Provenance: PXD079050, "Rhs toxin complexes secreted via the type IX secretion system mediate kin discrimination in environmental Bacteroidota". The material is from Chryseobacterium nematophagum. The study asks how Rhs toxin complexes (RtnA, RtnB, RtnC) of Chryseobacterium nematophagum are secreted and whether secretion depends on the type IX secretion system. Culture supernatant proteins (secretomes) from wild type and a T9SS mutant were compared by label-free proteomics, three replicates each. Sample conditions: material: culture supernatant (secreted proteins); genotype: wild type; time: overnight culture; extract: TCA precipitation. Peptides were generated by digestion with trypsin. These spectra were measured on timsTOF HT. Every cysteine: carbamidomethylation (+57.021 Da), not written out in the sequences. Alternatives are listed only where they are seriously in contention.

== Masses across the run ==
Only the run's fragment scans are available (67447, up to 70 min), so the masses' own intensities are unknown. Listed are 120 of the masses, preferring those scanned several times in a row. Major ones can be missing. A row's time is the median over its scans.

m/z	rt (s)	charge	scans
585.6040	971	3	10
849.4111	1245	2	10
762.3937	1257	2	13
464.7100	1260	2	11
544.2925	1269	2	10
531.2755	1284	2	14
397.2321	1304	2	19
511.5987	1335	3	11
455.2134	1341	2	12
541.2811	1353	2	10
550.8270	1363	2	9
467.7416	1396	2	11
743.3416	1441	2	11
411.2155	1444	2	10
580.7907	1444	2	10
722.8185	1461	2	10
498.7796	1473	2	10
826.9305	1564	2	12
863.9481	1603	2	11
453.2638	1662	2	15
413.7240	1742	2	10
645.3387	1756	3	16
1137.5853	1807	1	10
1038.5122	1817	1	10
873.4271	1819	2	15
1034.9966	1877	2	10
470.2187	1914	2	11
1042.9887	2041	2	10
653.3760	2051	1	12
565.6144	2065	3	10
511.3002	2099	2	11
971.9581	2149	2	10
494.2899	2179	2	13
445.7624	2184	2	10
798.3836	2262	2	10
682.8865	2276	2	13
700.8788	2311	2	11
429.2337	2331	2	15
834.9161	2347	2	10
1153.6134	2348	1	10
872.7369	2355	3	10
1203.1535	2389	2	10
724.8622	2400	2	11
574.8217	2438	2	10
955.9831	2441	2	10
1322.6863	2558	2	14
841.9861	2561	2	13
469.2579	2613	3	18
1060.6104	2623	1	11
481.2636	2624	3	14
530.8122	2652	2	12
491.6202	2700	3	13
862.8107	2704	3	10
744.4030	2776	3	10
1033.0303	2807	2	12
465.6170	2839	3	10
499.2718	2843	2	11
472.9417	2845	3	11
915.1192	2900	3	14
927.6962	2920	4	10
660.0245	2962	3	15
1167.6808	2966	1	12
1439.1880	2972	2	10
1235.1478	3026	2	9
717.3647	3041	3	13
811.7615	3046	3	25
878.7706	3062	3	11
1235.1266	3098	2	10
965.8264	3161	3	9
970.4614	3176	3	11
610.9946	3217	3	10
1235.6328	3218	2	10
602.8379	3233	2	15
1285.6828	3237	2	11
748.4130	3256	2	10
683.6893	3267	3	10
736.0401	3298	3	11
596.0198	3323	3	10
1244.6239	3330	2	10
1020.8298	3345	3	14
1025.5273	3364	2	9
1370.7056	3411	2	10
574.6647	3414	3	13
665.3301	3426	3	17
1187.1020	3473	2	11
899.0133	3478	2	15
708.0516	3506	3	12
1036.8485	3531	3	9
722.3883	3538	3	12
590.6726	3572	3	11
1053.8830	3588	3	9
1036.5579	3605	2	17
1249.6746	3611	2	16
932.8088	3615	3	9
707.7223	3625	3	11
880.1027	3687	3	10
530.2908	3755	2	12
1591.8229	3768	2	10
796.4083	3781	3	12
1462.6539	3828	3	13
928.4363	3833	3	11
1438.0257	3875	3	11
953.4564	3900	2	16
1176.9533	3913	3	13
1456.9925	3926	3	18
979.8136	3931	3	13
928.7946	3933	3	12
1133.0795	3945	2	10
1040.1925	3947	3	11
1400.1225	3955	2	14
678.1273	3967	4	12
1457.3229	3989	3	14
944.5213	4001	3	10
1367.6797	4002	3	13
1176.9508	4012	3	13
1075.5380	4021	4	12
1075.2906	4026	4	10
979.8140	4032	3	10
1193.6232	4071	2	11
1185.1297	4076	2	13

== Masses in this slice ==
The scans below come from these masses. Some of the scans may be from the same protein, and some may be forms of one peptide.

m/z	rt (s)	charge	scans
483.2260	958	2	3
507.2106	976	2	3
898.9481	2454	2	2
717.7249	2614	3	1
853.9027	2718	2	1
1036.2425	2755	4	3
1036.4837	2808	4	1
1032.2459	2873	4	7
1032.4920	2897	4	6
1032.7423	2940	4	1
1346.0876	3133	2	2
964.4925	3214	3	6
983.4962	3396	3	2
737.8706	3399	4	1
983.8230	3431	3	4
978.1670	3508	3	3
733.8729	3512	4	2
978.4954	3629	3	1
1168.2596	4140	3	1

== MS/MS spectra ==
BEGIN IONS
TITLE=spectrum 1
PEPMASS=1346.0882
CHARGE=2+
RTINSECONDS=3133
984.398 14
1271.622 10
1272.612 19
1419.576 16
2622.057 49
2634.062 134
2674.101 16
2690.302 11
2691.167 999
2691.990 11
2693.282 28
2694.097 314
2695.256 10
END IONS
Candidate: SPFEGTSYDGTYNPGIFNYGFN(+0.98)SR (0.20) or SPFEGTSYDGTYNPGIFN(+0.98)YGFNSR (0.20) or SPFEGTSYDGTYNPGIFNYGFNSR as its M+1 isotope (0.15)
Identified fragments for the first candidate:
2691.167: prec
1272.612: y11
1419.576: b13
984.398: b9

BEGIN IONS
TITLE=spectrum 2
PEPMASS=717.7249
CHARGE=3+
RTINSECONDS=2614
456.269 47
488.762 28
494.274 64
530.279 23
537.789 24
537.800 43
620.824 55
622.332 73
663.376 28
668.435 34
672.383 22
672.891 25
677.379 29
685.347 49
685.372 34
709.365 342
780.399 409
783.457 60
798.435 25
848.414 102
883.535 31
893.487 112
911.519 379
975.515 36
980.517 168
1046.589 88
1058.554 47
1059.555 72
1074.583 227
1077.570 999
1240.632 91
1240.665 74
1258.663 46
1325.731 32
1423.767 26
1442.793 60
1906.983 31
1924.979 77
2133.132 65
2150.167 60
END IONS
Candidate: IIKVDVDQYPSIASQYGVR (0.99)
Identified fragments:
1077.570: y10
780.399: y7
911.519: b8
709.365: y6
1074.583: b9
980.517: y9
893.487: y8
1240.632: y11
1046.589: a9
1924.979: y17
1240.665: b11-H2O
622.332: y5
1059.555: y10-H2O
494.274: y4
783.457: b7
1442.793: b13
620.824: y11(2+)
456.269: b8(2+)
1258.663: b11
537.800: b9(2+)
668.435: b6
1906.983: y17-H2O
677.379: b12-H2O(2+)
530.279: y10-H2O(2+)

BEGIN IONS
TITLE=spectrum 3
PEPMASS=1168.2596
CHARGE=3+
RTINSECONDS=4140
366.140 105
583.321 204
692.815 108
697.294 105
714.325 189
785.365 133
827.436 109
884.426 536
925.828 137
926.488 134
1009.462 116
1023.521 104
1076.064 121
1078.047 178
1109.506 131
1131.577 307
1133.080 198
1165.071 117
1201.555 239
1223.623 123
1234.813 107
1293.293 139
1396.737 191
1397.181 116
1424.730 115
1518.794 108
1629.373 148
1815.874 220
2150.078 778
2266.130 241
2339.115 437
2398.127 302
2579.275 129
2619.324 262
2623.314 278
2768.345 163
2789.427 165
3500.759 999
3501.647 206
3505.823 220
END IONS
Candidate: GQNEWVAVDQILPNQIQSVAIYEDTFVNGVR (0.60)
Identified fragments:
2150.078: y19
884.426: b8
2619.324: y23
714.325: b6
2789.427: y25
785.365: b7
1109.506: b10-H2O
2579.275: b23-NH3
697.294: b6-NH3

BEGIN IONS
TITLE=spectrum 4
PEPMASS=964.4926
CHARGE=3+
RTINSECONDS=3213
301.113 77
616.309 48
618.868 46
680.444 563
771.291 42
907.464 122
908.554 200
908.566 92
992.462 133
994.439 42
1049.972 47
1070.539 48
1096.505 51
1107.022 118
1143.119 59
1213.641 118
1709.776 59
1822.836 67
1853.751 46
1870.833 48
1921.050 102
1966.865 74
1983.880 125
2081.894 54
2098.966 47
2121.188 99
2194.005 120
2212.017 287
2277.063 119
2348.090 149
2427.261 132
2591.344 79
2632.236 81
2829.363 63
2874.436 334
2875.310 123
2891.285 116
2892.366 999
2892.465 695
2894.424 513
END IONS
Candidate: GNEYGSYSISHPSLYTNIDLPPVVIR (0.90)
Identified fragments:
680.444: y6
2212.017: b20
908.554: y8
992.462: b18(2+)
2194.005: b20-H2O
1921.050: y17
2121.188: y19
2591.344: y23
301.113: b3
1966.865: b18-NH3
2081.894: b19-NH3
1870.833: b17
1049.972: b19(2+)
618.868: y11(2+)
771.291: b7
Looks chimeric with: M(+15.99)LNGLAYVSYHTNDNLYGSSPYGALR [z=3] - b6 616.309, y9 907.464, b16 1822.836, y20 2277.063, y21 2348.090, y24 2632.236

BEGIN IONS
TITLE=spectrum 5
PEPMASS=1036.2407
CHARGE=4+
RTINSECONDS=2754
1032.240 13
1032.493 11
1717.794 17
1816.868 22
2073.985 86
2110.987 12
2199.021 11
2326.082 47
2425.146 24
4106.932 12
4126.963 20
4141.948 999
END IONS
Candidate: EGVIRPVGM(+15.99)EQNNNYVQSGTGYYSYYFPTHDIGITR (0.60)
Identified fragments:
4141.948: prec
2326.082: y20
2425.146: y21
1816.868: b16
1717.794: b15
2110.987: y18

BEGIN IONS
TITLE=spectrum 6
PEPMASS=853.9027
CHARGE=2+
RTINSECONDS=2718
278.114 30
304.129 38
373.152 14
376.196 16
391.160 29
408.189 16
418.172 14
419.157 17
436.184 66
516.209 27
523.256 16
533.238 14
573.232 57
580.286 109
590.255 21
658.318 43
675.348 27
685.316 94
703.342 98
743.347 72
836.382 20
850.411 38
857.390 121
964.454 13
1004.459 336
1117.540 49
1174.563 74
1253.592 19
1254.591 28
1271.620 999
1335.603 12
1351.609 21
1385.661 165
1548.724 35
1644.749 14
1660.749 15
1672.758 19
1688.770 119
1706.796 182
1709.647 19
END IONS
Candidate: GTYNPGIFNYGFNSR (0.99)
Identified fragments:
1271.620: y11
1004.459: y8
1706.796: prec
1385.661: y12
857.390: y7
580.286: y5
703.342: b7
1174.563: y10
743.347: y6
436.184: b4
573.232: b6-NH3
1117.540: y9
304.129: b3-H2O
850.411: b8
1548.724: y13
278.114: internal YN
1254.591: y11-NH3
675.348: a7
516.209: b5-NH3
590.255: b6
419.157: b4-NH3
408.189: a4
376.196: y3
533.238: b5
418.172: b4-H2O
964.454: b9

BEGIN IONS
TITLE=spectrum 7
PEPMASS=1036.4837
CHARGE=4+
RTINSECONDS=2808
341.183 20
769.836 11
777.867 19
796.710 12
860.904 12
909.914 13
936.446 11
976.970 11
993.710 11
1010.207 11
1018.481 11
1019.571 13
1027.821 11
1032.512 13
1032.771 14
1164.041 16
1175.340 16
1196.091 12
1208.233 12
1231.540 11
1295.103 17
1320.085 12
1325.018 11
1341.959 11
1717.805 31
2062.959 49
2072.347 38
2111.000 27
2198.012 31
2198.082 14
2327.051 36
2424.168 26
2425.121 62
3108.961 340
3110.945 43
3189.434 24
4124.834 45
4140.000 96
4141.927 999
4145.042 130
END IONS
Candidate: EGVIRPVGM(+15.99)EQNNNYVQ(+0.98)SGTGYYSYYFPTHDIGITR (0.55)
Identified fragments:
2327.051: y20
2198.012: y19
1717.805: b15
2111.000: y18
777.867: b14(2+)
1295.103: y22(2+)
1164.041: y20(2+)
1018.481: y17-H2O(2+)
976.970: y16(2+)

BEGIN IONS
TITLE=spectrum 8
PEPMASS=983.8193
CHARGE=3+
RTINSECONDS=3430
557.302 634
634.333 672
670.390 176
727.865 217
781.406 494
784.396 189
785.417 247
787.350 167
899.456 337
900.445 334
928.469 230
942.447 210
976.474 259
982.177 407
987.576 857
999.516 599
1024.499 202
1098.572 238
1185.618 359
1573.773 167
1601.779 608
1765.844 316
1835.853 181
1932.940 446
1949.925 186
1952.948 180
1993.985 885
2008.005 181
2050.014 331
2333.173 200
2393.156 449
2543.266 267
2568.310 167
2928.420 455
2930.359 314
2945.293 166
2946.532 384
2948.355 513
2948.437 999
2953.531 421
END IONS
Candidate: AYM(+15.99)YQIRPTISNFYSVVDN(+0.98)LPVGER (0.90)
Identified fragments:
557.302: y5
1601.779: b13
999.516: y9
2393.156: b20
1932.940: b16-H2O
1185.618: y11
900.445: y8
2050.014: b17
785.417: y7
1098.572: y10
727.865: b12(2+)
942.447: b7
2008.005: y18
670.390: y6
2568.310: y22

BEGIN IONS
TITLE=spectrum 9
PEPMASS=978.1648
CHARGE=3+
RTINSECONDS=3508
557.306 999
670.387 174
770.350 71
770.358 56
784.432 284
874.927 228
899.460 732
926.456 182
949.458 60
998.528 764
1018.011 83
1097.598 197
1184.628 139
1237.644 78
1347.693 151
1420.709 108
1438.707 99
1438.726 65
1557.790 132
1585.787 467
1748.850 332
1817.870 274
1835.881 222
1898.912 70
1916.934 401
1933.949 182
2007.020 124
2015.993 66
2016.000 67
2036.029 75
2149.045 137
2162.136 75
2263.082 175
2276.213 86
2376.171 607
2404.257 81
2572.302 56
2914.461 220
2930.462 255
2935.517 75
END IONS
Compared with scan 8, the neutral mass is about 16.96 Da lighter. The peaks in common include scan 8's y5 and y6. Moved by the same mass: that scan's b20 to 2376.171.
Candidate: AYMYQIRPTISNFYSVVDNLPVGER (0.99)
Identified fragments:
557.306: y5
998.528: y9
899.460: y8
2376.171: b20
1585.787: b13
1916.934: b16-H2O
1748.850: b14
784.432: y7
1817.870: b15-H2O
874.927: b14(2+)
1835.881: b15
1097.598: y10
926.456: b7
2263.082: b19
670.387: y6
1347.693: y12
1184.628: y11
2149.045: b18
1557.790: a13
2007.020: y18
1420.709: b12-H2O
1438.707: b12
2276.213: y20
2404.257: y21
1237.644: b10
2016.000: b17-H2O
2572.302: b22
770.358: b6

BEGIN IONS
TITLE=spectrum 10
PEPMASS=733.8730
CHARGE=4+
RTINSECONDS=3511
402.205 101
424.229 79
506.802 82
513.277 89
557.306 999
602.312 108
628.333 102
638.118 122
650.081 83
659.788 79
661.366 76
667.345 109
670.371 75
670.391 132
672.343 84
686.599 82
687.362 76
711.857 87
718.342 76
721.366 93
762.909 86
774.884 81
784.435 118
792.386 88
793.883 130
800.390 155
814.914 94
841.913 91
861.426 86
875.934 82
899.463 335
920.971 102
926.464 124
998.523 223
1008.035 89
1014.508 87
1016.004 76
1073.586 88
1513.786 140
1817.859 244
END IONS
The same neutral mass as scan 9, at another charge and at about the same time. The peaks in common include that scan's b7, y5, y6, y7, y8 and y9.
Candidate: AYMYQIRPTISNFYSVVDNLPVGER (0.90)
Identified fragments:
557.306: y5
899.463: y8
998.523: y9
670.391: y6
926.464: b7
784.435: y7

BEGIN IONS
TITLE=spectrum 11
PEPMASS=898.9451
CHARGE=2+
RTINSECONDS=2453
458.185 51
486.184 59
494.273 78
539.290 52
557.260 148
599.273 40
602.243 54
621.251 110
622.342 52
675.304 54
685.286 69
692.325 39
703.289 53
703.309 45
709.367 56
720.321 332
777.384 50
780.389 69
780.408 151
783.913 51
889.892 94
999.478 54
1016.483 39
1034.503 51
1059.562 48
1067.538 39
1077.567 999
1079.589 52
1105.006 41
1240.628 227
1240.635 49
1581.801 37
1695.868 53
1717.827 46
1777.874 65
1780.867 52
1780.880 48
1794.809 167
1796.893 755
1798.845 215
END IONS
Compared with scan 2, this peptide measures about 354.28 Da lighter. Shared peaks include scan 2's y4, y5, y6, y7, y10 and y11. Moved by the same mass: that scan's b9 to 720.321 (b6 here).
Candidate: VDVDQYPSIASQYGVR (0.90)
Identified fragments:
1077.567: y10
1796.893: prec
720.321: b6
780.408: y7
557.260: b5
494.273: y4
709.367: y6
999.478: b9-H2O
703.289: b6-NH3
539.290: y10(2+)
622.342: y5
1240.635: y11
1059.562: y10-H2O
692.325: a6

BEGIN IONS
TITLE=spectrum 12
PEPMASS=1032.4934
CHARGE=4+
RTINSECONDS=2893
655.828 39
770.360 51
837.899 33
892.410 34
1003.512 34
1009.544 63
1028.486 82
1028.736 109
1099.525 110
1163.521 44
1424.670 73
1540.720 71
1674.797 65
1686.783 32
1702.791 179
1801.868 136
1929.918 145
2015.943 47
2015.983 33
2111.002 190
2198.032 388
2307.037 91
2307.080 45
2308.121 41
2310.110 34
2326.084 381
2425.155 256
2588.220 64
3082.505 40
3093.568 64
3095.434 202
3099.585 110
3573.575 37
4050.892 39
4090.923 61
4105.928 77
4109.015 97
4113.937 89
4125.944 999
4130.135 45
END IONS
Candidate: EGVIRPVGMEQNN(+0.98)NYVQSGTGYYSYYFPTHDIGITR (0.25) or EGVIRPVGMEQNNN(+0.98)YVQSGTGYYSYYFPTHDIGITR (0.25) or EGVIRPVGMEQ(+0.98)NNNYVQSGTGYYSYYFPTHDIGITR (0.05) or EGVIRPVGMEQN(+0.98)NNYVQSGTGYYSYYFPTHDIGITR (0.05)
The site of the modification is ambiguous.
Identified fragments for the first candidate:
2198.032: y19
2326.084: y20
2425.155: y21
2111.002: y18
1702.791: b15
1929.918: b17
1801.868: b16
1099.525: y19(2+)
1028.486: b19-H2O(2+)
1674.797: a15
2588.220: y22
1009.544: y9
770.360: b14(2+)
655.828: b12(2+)
892.410: b16-H2O(2+)

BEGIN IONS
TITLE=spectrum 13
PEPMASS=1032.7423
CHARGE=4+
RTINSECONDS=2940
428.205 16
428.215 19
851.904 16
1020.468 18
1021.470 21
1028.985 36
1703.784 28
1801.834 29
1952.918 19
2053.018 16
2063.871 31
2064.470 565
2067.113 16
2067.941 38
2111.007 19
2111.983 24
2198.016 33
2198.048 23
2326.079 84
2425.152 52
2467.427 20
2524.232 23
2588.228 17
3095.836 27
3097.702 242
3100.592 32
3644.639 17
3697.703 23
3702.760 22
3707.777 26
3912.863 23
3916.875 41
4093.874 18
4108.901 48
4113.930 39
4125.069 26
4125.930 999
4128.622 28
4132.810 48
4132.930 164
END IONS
Candidate: EGVIRPVGMEQNNN(+0.98)YVQSGTGYYSYYFPTHDIGITR as its M+1 isotope (0.45)
Identified fragments:
2326.079: y20
2425.152: y21
1028.985: b19-NH3(2+)
2198.016: y19
1801.834: b16
2111.007: y18
1952.918: y16
1020.468: y26(3+)
2588.228: y22
851.904: b15(2+)

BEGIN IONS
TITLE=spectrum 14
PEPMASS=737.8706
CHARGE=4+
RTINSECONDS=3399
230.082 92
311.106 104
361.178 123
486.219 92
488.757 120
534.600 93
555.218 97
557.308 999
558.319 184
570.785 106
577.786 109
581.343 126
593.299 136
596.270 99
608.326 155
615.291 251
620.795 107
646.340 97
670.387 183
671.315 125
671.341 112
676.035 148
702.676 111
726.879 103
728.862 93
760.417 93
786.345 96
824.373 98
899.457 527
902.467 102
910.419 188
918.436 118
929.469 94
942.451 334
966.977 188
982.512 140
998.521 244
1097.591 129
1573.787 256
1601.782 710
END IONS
Relative to scan 8, this peptide measures about 0.98 Da lighter. Recurring here: scan 8's b7, b13, y5 and y6. Moved by the same mass: scan 8's y8 to 899.457, y9 to 998.521, y10 to 1097.591.
Candidate: AYM(+15.99)YQIRPTISNFYSVVDNLPVGER (0.90)
Identified fragments:
557.308: y5
1601.782: b13
899.457: y8
942.451: b7
1573.787: a13
998.521: y9
966.977: b16-H2O(2+)
670.387: y6
1097.591: y10
361.178: y3
570.785: b9(2+)
311.106: internal YM(+15.99)
786.345: b6

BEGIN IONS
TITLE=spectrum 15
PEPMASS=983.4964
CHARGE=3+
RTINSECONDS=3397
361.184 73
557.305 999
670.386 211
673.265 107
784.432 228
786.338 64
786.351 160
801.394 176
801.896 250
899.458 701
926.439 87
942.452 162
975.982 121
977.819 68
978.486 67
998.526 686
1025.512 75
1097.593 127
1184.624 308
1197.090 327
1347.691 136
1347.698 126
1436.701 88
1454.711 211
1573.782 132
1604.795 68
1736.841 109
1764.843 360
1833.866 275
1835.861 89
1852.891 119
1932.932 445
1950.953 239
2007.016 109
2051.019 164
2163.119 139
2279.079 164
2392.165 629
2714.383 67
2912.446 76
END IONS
The same neutral mass as scan 14, at another charge and at about the same time. Shared peaks include that scan's b6, b7, y3, y5, y6, y8, y9 and y10.
Candidate: AYM(+15.99)YQIRPTISNFYSVVDNLPVGER (0.99)
Identified fragments:
557.305: y5
899.458: y8
998.526: y9
2392.165: b20
1932.932: b16-H2O
1764.843: b14
1184.624: y11
1833.866: b15-H2O
801.896: b13(2+) 13C
1950.953: b16
784.432: y7
1454.711: b12
670.386: y6
801.394: b13(2+)
2279.079: b19
942.452: b7
786.351: b6
2163.119: y19
1347.691: y12
1097.593: y10
975.982: b16(2+)
2007.016: y18
1736.841: a14
673.265: b5
1436.701: b12-H2O
926.439: b15(2+)
1025.512: b17(2+)
361.184: y3
977.819: prec-NH3(3+)
2714.383: y23

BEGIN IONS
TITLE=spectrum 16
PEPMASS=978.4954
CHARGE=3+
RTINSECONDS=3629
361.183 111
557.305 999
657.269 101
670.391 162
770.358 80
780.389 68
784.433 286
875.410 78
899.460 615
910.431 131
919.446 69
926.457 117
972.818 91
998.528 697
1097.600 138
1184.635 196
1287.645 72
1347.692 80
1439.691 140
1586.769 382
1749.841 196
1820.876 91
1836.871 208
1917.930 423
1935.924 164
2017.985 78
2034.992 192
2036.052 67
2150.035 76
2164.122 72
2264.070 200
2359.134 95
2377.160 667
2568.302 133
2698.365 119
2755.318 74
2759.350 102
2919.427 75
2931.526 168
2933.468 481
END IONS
Relative to scan 9, the neutral mass is about 0.99 Da heavier. The peaks in common include that scan's y5, y6, y7, y8, y9, y10, y11 and y12. Moved by the same mass, divided by the ion's charge: that scan's b12 to 1439.691, b13 to 1586.769, b14 to 1749.841, b14(2+) to 875.410, b15 to 1836.871.
Candidate: AYMYQIRPTISN(+0.98)FYSVVDNLPVGER (0.90)
Identified fragments:
557.305: y5
998.528: y9
2377.160: b20
899.460: y8
2933.468: prec
1917.930: b16-H2O
1586.769: b13
784.433: y7
1836.871: b15
2264.070: b19
1749.841: b14
1184.635: y11
2034.992: b17
1935.924: b16
670.391: y6
1439.691: b12
1097.600: y10
2568.302: y22
910.431: b15-NH3(2+)
926.457: b7
361.183: y3
2759.350: b24
657.269: b5
2359.134: b20-H2O
972.818: prec-NH3(3+)
770.358: b6
1347.692: y12
2017.985: b17-NH3
875.410: b14(2+)
2150.035: b18
2164.122: y19

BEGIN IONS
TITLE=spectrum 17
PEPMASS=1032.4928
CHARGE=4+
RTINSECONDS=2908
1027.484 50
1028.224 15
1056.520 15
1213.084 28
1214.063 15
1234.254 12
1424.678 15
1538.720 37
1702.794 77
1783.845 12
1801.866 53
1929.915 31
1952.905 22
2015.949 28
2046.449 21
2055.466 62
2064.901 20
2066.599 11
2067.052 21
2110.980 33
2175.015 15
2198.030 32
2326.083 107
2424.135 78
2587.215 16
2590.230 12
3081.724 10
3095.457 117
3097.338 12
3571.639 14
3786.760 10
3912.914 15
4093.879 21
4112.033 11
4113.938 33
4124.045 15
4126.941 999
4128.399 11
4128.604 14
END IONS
Candidate: EGVIRPVGMEQNNN(+0.98)YVQSGTGYYSYYFPTHDIGITR (0.20) or EGVIRPVGMEQ(+0.98)NNNYVQSGTGYYSYYFPTHDIGITR (0.10) or EGVIRPVGMEQNN(+0.98)NYVQSGTGYYSYYFPTHDIGITR (0.10) or EGVIRPVGMEQN(+0.98)NNYVQSGTGYYSYYFPTHDIGITR (0.10)
The site of the modification is ambiguous.
Identified fragments for the first candidate:
4126.941: prec
2326.083: y20
1702.794: b15
1801.866: b16
1027.484: y17(2+)
2110.980: y18
2198.030: y19
1929.915: b17
1213.084: y21(2+)
1952.905: y16
2175.015: b20
1424.678: b13
1028.224: prec-NH3(4+)
1783.845: b16-H2O

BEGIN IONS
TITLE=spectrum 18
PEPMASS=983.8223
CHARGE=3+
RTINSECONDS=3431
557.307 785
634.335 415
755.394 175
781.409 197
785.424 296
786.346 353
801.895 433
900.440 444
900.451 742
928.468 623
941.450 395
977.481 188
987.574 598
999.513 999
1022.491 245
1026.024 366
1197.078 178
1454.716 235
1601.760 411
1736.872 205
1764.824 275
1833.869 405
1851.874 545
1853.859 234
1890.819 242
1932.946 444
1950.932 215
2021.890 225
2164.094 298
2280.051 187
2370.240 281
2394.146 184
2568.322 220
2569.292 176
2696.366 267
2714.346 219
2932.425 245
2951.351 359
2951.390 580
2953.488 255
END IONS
The same precursor as scan 8 and at about the same time. The peaks in common include scan 8's b13, y5, y7, y8, y9 and y22.
Candidate: AYM(+15.99)YQIRPTISNFYSVVDN(+0.98)LPVGER (0.85)
Identified fragments:
999.513: y9
557.307: y5
1851.874: b15
900.440: y8
1932.946: b16-H2O
1601.760: b13
1833.869: b15-H2O
786.346: b6
2164.094: y19
785.424: y7
1764.824: b14
1022.491: b8-NH3
1454.716: b12
2568.322: y22
1950.932: b16
2280.051: b19
1197.078: b20(2+)

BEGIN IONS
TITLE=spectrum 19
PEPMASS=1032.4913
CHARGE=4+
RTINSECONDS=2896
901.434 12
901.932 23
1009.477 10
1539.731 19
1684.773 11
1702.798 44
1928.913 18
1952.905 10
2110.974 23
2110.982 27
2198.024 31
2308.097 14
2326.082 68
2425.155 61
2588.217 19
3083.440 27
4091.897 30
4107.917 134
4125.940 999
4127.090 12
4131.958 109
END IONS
Candidate: EGVIRPVGMEQ(+0.98)NNNYVQSGTGYYSYYFPTHDIGITR (0.15) or EGVIRPVGMEQNNN(+0.98)YVQSGTGYYSYYFPTHDIGITR (0.15) or EGVIRPVGMEQN(+0.98)NNYVQSGTGYYSYYFPTHDIGITR (0.15) or EGVIRPVGMEQNN(+0.98)NYVQSGTGYYSYYFPTHDIGITR (0.10)
The site of the modification is ambiguous.
Identified fragments for the first candidate:
2326.082: y20
2425.155: y21
1702.798: b15
2198.024: y19
2110.982: y18
901.932: b16(2+) 13C
1539.731: b14
2588.217: y22
901.434: b16(2+)
1684.773: b15-H2O

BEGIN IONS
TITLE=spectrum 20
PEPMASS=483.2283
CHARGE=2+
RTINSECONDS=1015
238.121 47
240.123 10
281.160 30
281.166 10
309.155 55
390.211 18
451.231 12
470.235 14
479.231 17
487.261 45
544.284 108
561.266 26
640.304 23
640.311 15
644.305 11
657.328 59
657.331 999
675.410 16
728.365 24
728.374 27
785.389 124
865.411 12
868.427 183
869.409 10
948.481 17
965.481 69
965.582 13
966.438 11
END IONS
Candidate: GVTM(+15.99)QNSGR (0.60)
Identified fragments:
561.266: y5
451.231: prec-CH4SO(2+)

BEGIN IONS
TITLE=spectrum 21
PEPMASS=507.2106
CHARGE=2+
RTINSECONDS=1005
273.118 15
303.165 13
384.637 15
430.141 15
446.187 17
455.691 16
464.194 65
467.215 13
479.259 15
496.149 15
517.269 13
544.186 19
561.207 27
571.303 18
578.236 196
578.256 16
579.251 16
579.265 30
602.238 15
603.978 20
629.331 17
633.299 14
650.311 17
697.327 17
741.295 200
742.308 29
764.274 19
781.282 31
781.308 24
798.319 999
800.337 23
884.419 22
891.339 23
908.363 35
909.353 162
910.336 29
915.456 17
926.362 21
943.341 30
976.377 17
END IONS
Candidate: SQGYNCQ(+0.98)R (0.98)
Identified fragments:
798.319: y6
741.295: y5
578.236: y4
909.353: y7-NH3
464.194: y3
781.282: y6-NH3
561.207: y4-NH3
926.362: y7
273.118: b3

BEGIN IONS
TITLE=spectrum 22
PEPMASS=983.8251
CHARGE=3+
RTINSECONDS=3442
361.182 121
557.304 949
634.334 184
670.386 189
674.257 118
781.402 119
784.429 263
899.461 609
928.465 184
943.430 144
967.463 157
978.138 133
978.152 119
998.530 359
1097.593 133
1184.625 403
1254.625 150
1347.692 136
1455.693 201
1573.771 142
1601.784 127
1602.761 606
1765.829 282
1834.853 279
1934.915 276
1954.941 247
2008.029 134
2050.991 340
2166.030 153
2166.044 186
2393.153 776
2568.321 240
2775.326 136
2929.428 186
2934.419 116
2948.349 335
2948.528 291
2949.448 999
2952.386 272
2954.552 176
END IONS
Same precursor as scan 8 and at about the same time. A modification may sit on another residue here, which would move the fragments between the two sites. Shared peaks include that scan's b20, y5, y6 and y22.
Candidate: AYM(+15.99)YQ(+0.98)IRPTISNFYSVVDNLPVGER (0.95)
Identified fragments:
2949.448: prec
557.304: y5
2393.153: b20
899.461: y8
1602.761: b13
1184.625: y11
998.530: y9
2050.991: b17
1765.829: b14
1834.853: b15-H2O
1934.915: b16-NH3
784.429: y7
2568.321: y22
1455.693: b12
670.386: y6
967.463: b16-H2O(2+)
2166.030: b18
1254.625: b10
943.430: b7
2775.326: b24
1347.692: y12
1097.593: y10
978.138: prec-NH3(3+)
361.182: y3
674.257: b5

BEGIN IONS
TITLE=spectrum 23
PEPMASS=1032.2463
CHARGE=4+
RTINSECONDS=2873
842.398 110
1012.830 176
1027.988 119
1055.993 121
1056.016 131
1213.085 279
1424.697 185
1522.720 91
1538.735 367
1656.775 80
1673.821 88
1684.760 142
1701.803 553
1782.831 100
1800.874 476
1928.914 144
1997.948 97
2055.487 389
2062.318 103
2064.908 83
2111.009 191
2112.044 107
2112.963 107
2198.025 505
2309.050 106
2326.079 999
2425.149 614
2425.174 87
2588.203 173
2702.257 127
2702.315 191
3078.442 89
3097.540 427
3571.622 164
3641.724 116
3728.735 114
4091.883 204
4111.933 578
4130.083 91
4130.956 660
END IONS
Candidate: EGVIRPVGMEQNNNYVQSGTGYYSYYFPTHDIGITR (0.60)
Identified fragments:
2326.079: y20
2425.149: y21
1701.803: b15
2198.025: y19
1800.874: b16
1538.735: b14
1213.085: y21(2+)
2111.009: y18
1424.697: b13
2588.203: y22
3571.622: y31
1928.914: b17
1684.760: b15-NH3
2702.257: y23
1055.993: y18(2+)
1027.988: prec-NH3(4+)
842.398: b15-H2O(2+)
2309.050: y20-NH3
1997.948: b18-H2O

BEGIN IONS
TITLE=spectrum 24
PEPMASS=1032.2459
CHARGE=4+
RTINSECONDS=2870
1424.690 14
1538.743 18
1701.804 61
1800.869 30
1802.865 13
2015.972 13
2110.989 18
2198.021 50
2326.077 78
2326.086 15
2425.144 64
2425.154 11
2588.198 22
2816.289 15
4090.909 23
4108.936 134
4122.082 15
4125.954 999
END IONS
Candidate: EGVIRPVGMEQNNNYVQSGTGYYSYYFPTHDIGITR (0.60)
Identified fragments:
4125.954: prec
2326.077: y20
2425.144: y21
1701.804: b15
2198.021: y19
1800.869: b16
2588.198: y22
2110.989: y18
1538.743: b14
2816.289: y24
1424.690: b13
2015.972: b18

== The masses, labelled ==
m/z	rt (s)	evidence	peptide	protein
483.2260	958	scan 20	GVTM(+15.99)QNSGR (uncertain)	Uncharacterized protein (A0A3M7L8V1), if the peptide is right
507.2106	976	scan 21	SQGYNCQ(+0.98)R	Uncharacterized protein (A0A3M7L8V1)
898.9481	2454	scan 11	VDVDQYPSIASQYGVR	Thioredoxin (A0A3M7LEZ3)
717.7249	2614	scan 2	IIKVDVDQYPSIASQYGVR	Thioredoxin (A0A3M7LEZ3)
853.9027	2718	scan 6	GTYNPGIFNYGFNSR	Uncharacterized protein (A0A3M7L8V1)
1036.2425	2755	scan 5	EGVIRPVGM(+15.99)EQNNNYVQSGTGYYSYYFPTHDIGITR (uncertain)	Uncharacterized protein (A0A3M7L8V1), if the peptide is right
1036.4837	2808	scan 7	EGVIRPVGM(+15.99)EQNNNYVQ(+0.98)SGTGYYSYYFPTHDIGITR (uncertain)	Uncharacterized protein (A0A3M7L8V1), if the peptide is right
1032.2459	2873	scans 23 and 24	EGVIRPVGMEQNNNYVQSGTGYYSYYFPTHDIGITR (uncertain)	Uncharacterized protein (A0A3M7L8V1), if the peptide is right
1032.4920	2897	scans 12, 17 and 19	EGVIRPVGMEQNN(+0.98)NYVQSGTGYYSYYFPTHDIGITR (only a guess)	Uncharacterized protein (A0A3M7L8V1), if the peptide is right
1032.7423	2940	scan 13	EGVIRPVGMEQNNN(+0.98)YVQSGTGYYSYYFPTHDIGITR as its M+1 isotope (only a guess)	Uncharacterized protein (A0A3M7L8V1), if the peptide is right
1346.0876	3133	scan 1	SPFEGTSYDGTYNPGIFNYGFN(+0.98)SR (only a guess)	Uncharacterized protein (A0A3M7L8V1), if the peptide is right
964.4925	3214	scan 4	GNEYGSYSISHPSLYTNIDLPPVVIR	Uncharacterized protein (A0A3M7L8V1)
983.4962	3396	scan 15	AYM(+15.99)YQIRPTISNFYSVVDNLPVGER	Uncharacterized protein (A0A3M7L8V1)
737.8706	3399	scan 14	AYM(+15.99)YQIRPTISNFYSVVDNLPVGER	Uncharacterized protein (A0A3M7L8V1)
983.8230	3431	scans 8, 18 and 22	AYM(+15.99)YQ(+0.98)IRPTISNFYSVVDNLPVGER	Uncharacterized protein (A0A3M7L8V1)
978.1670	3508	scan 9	AYMYQIRPTISNFYSVVDNLPVGER	Uncharacterized protein (A0A3M7L8V1)
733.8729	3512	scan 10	AYMYQIRPTISNFYSVVDNLPVGER	Uncharacterized protein (A0A3M7L8V1)
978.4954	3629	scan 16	AYMYQIRPTISN(+0.98)FYSVVDNLPVGER	Uncharacterized protein (A0A3M7L8V1)
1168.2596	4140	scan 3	GQNEWVAVDQILPNQIQSVAIYEDTFVNGVR (uncertain)	Uncharacterized protein (A0A3M7L8V1), if the peptide is right

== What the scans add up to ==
- Scans 2 and 11: 2 peptides of Thioredoxin (D1632_01380, A0A3M7LEZ3). These scans cover residues 47-65 of its 99 residues.
- Scans 4, 6, 8, 9, 10, 14, 15, 16, 18, 21 and 22: 4 peptides of Uncharacterized protein (D1632_12555, A0A3M7L8V1). These scans cover residues 47-72, 86-100, 170-194 and 268-275 of its 278 residues. Scans 1, 3, 5, 7, 12, 13, 17, 19, 20, 23 and 24 may belong here too.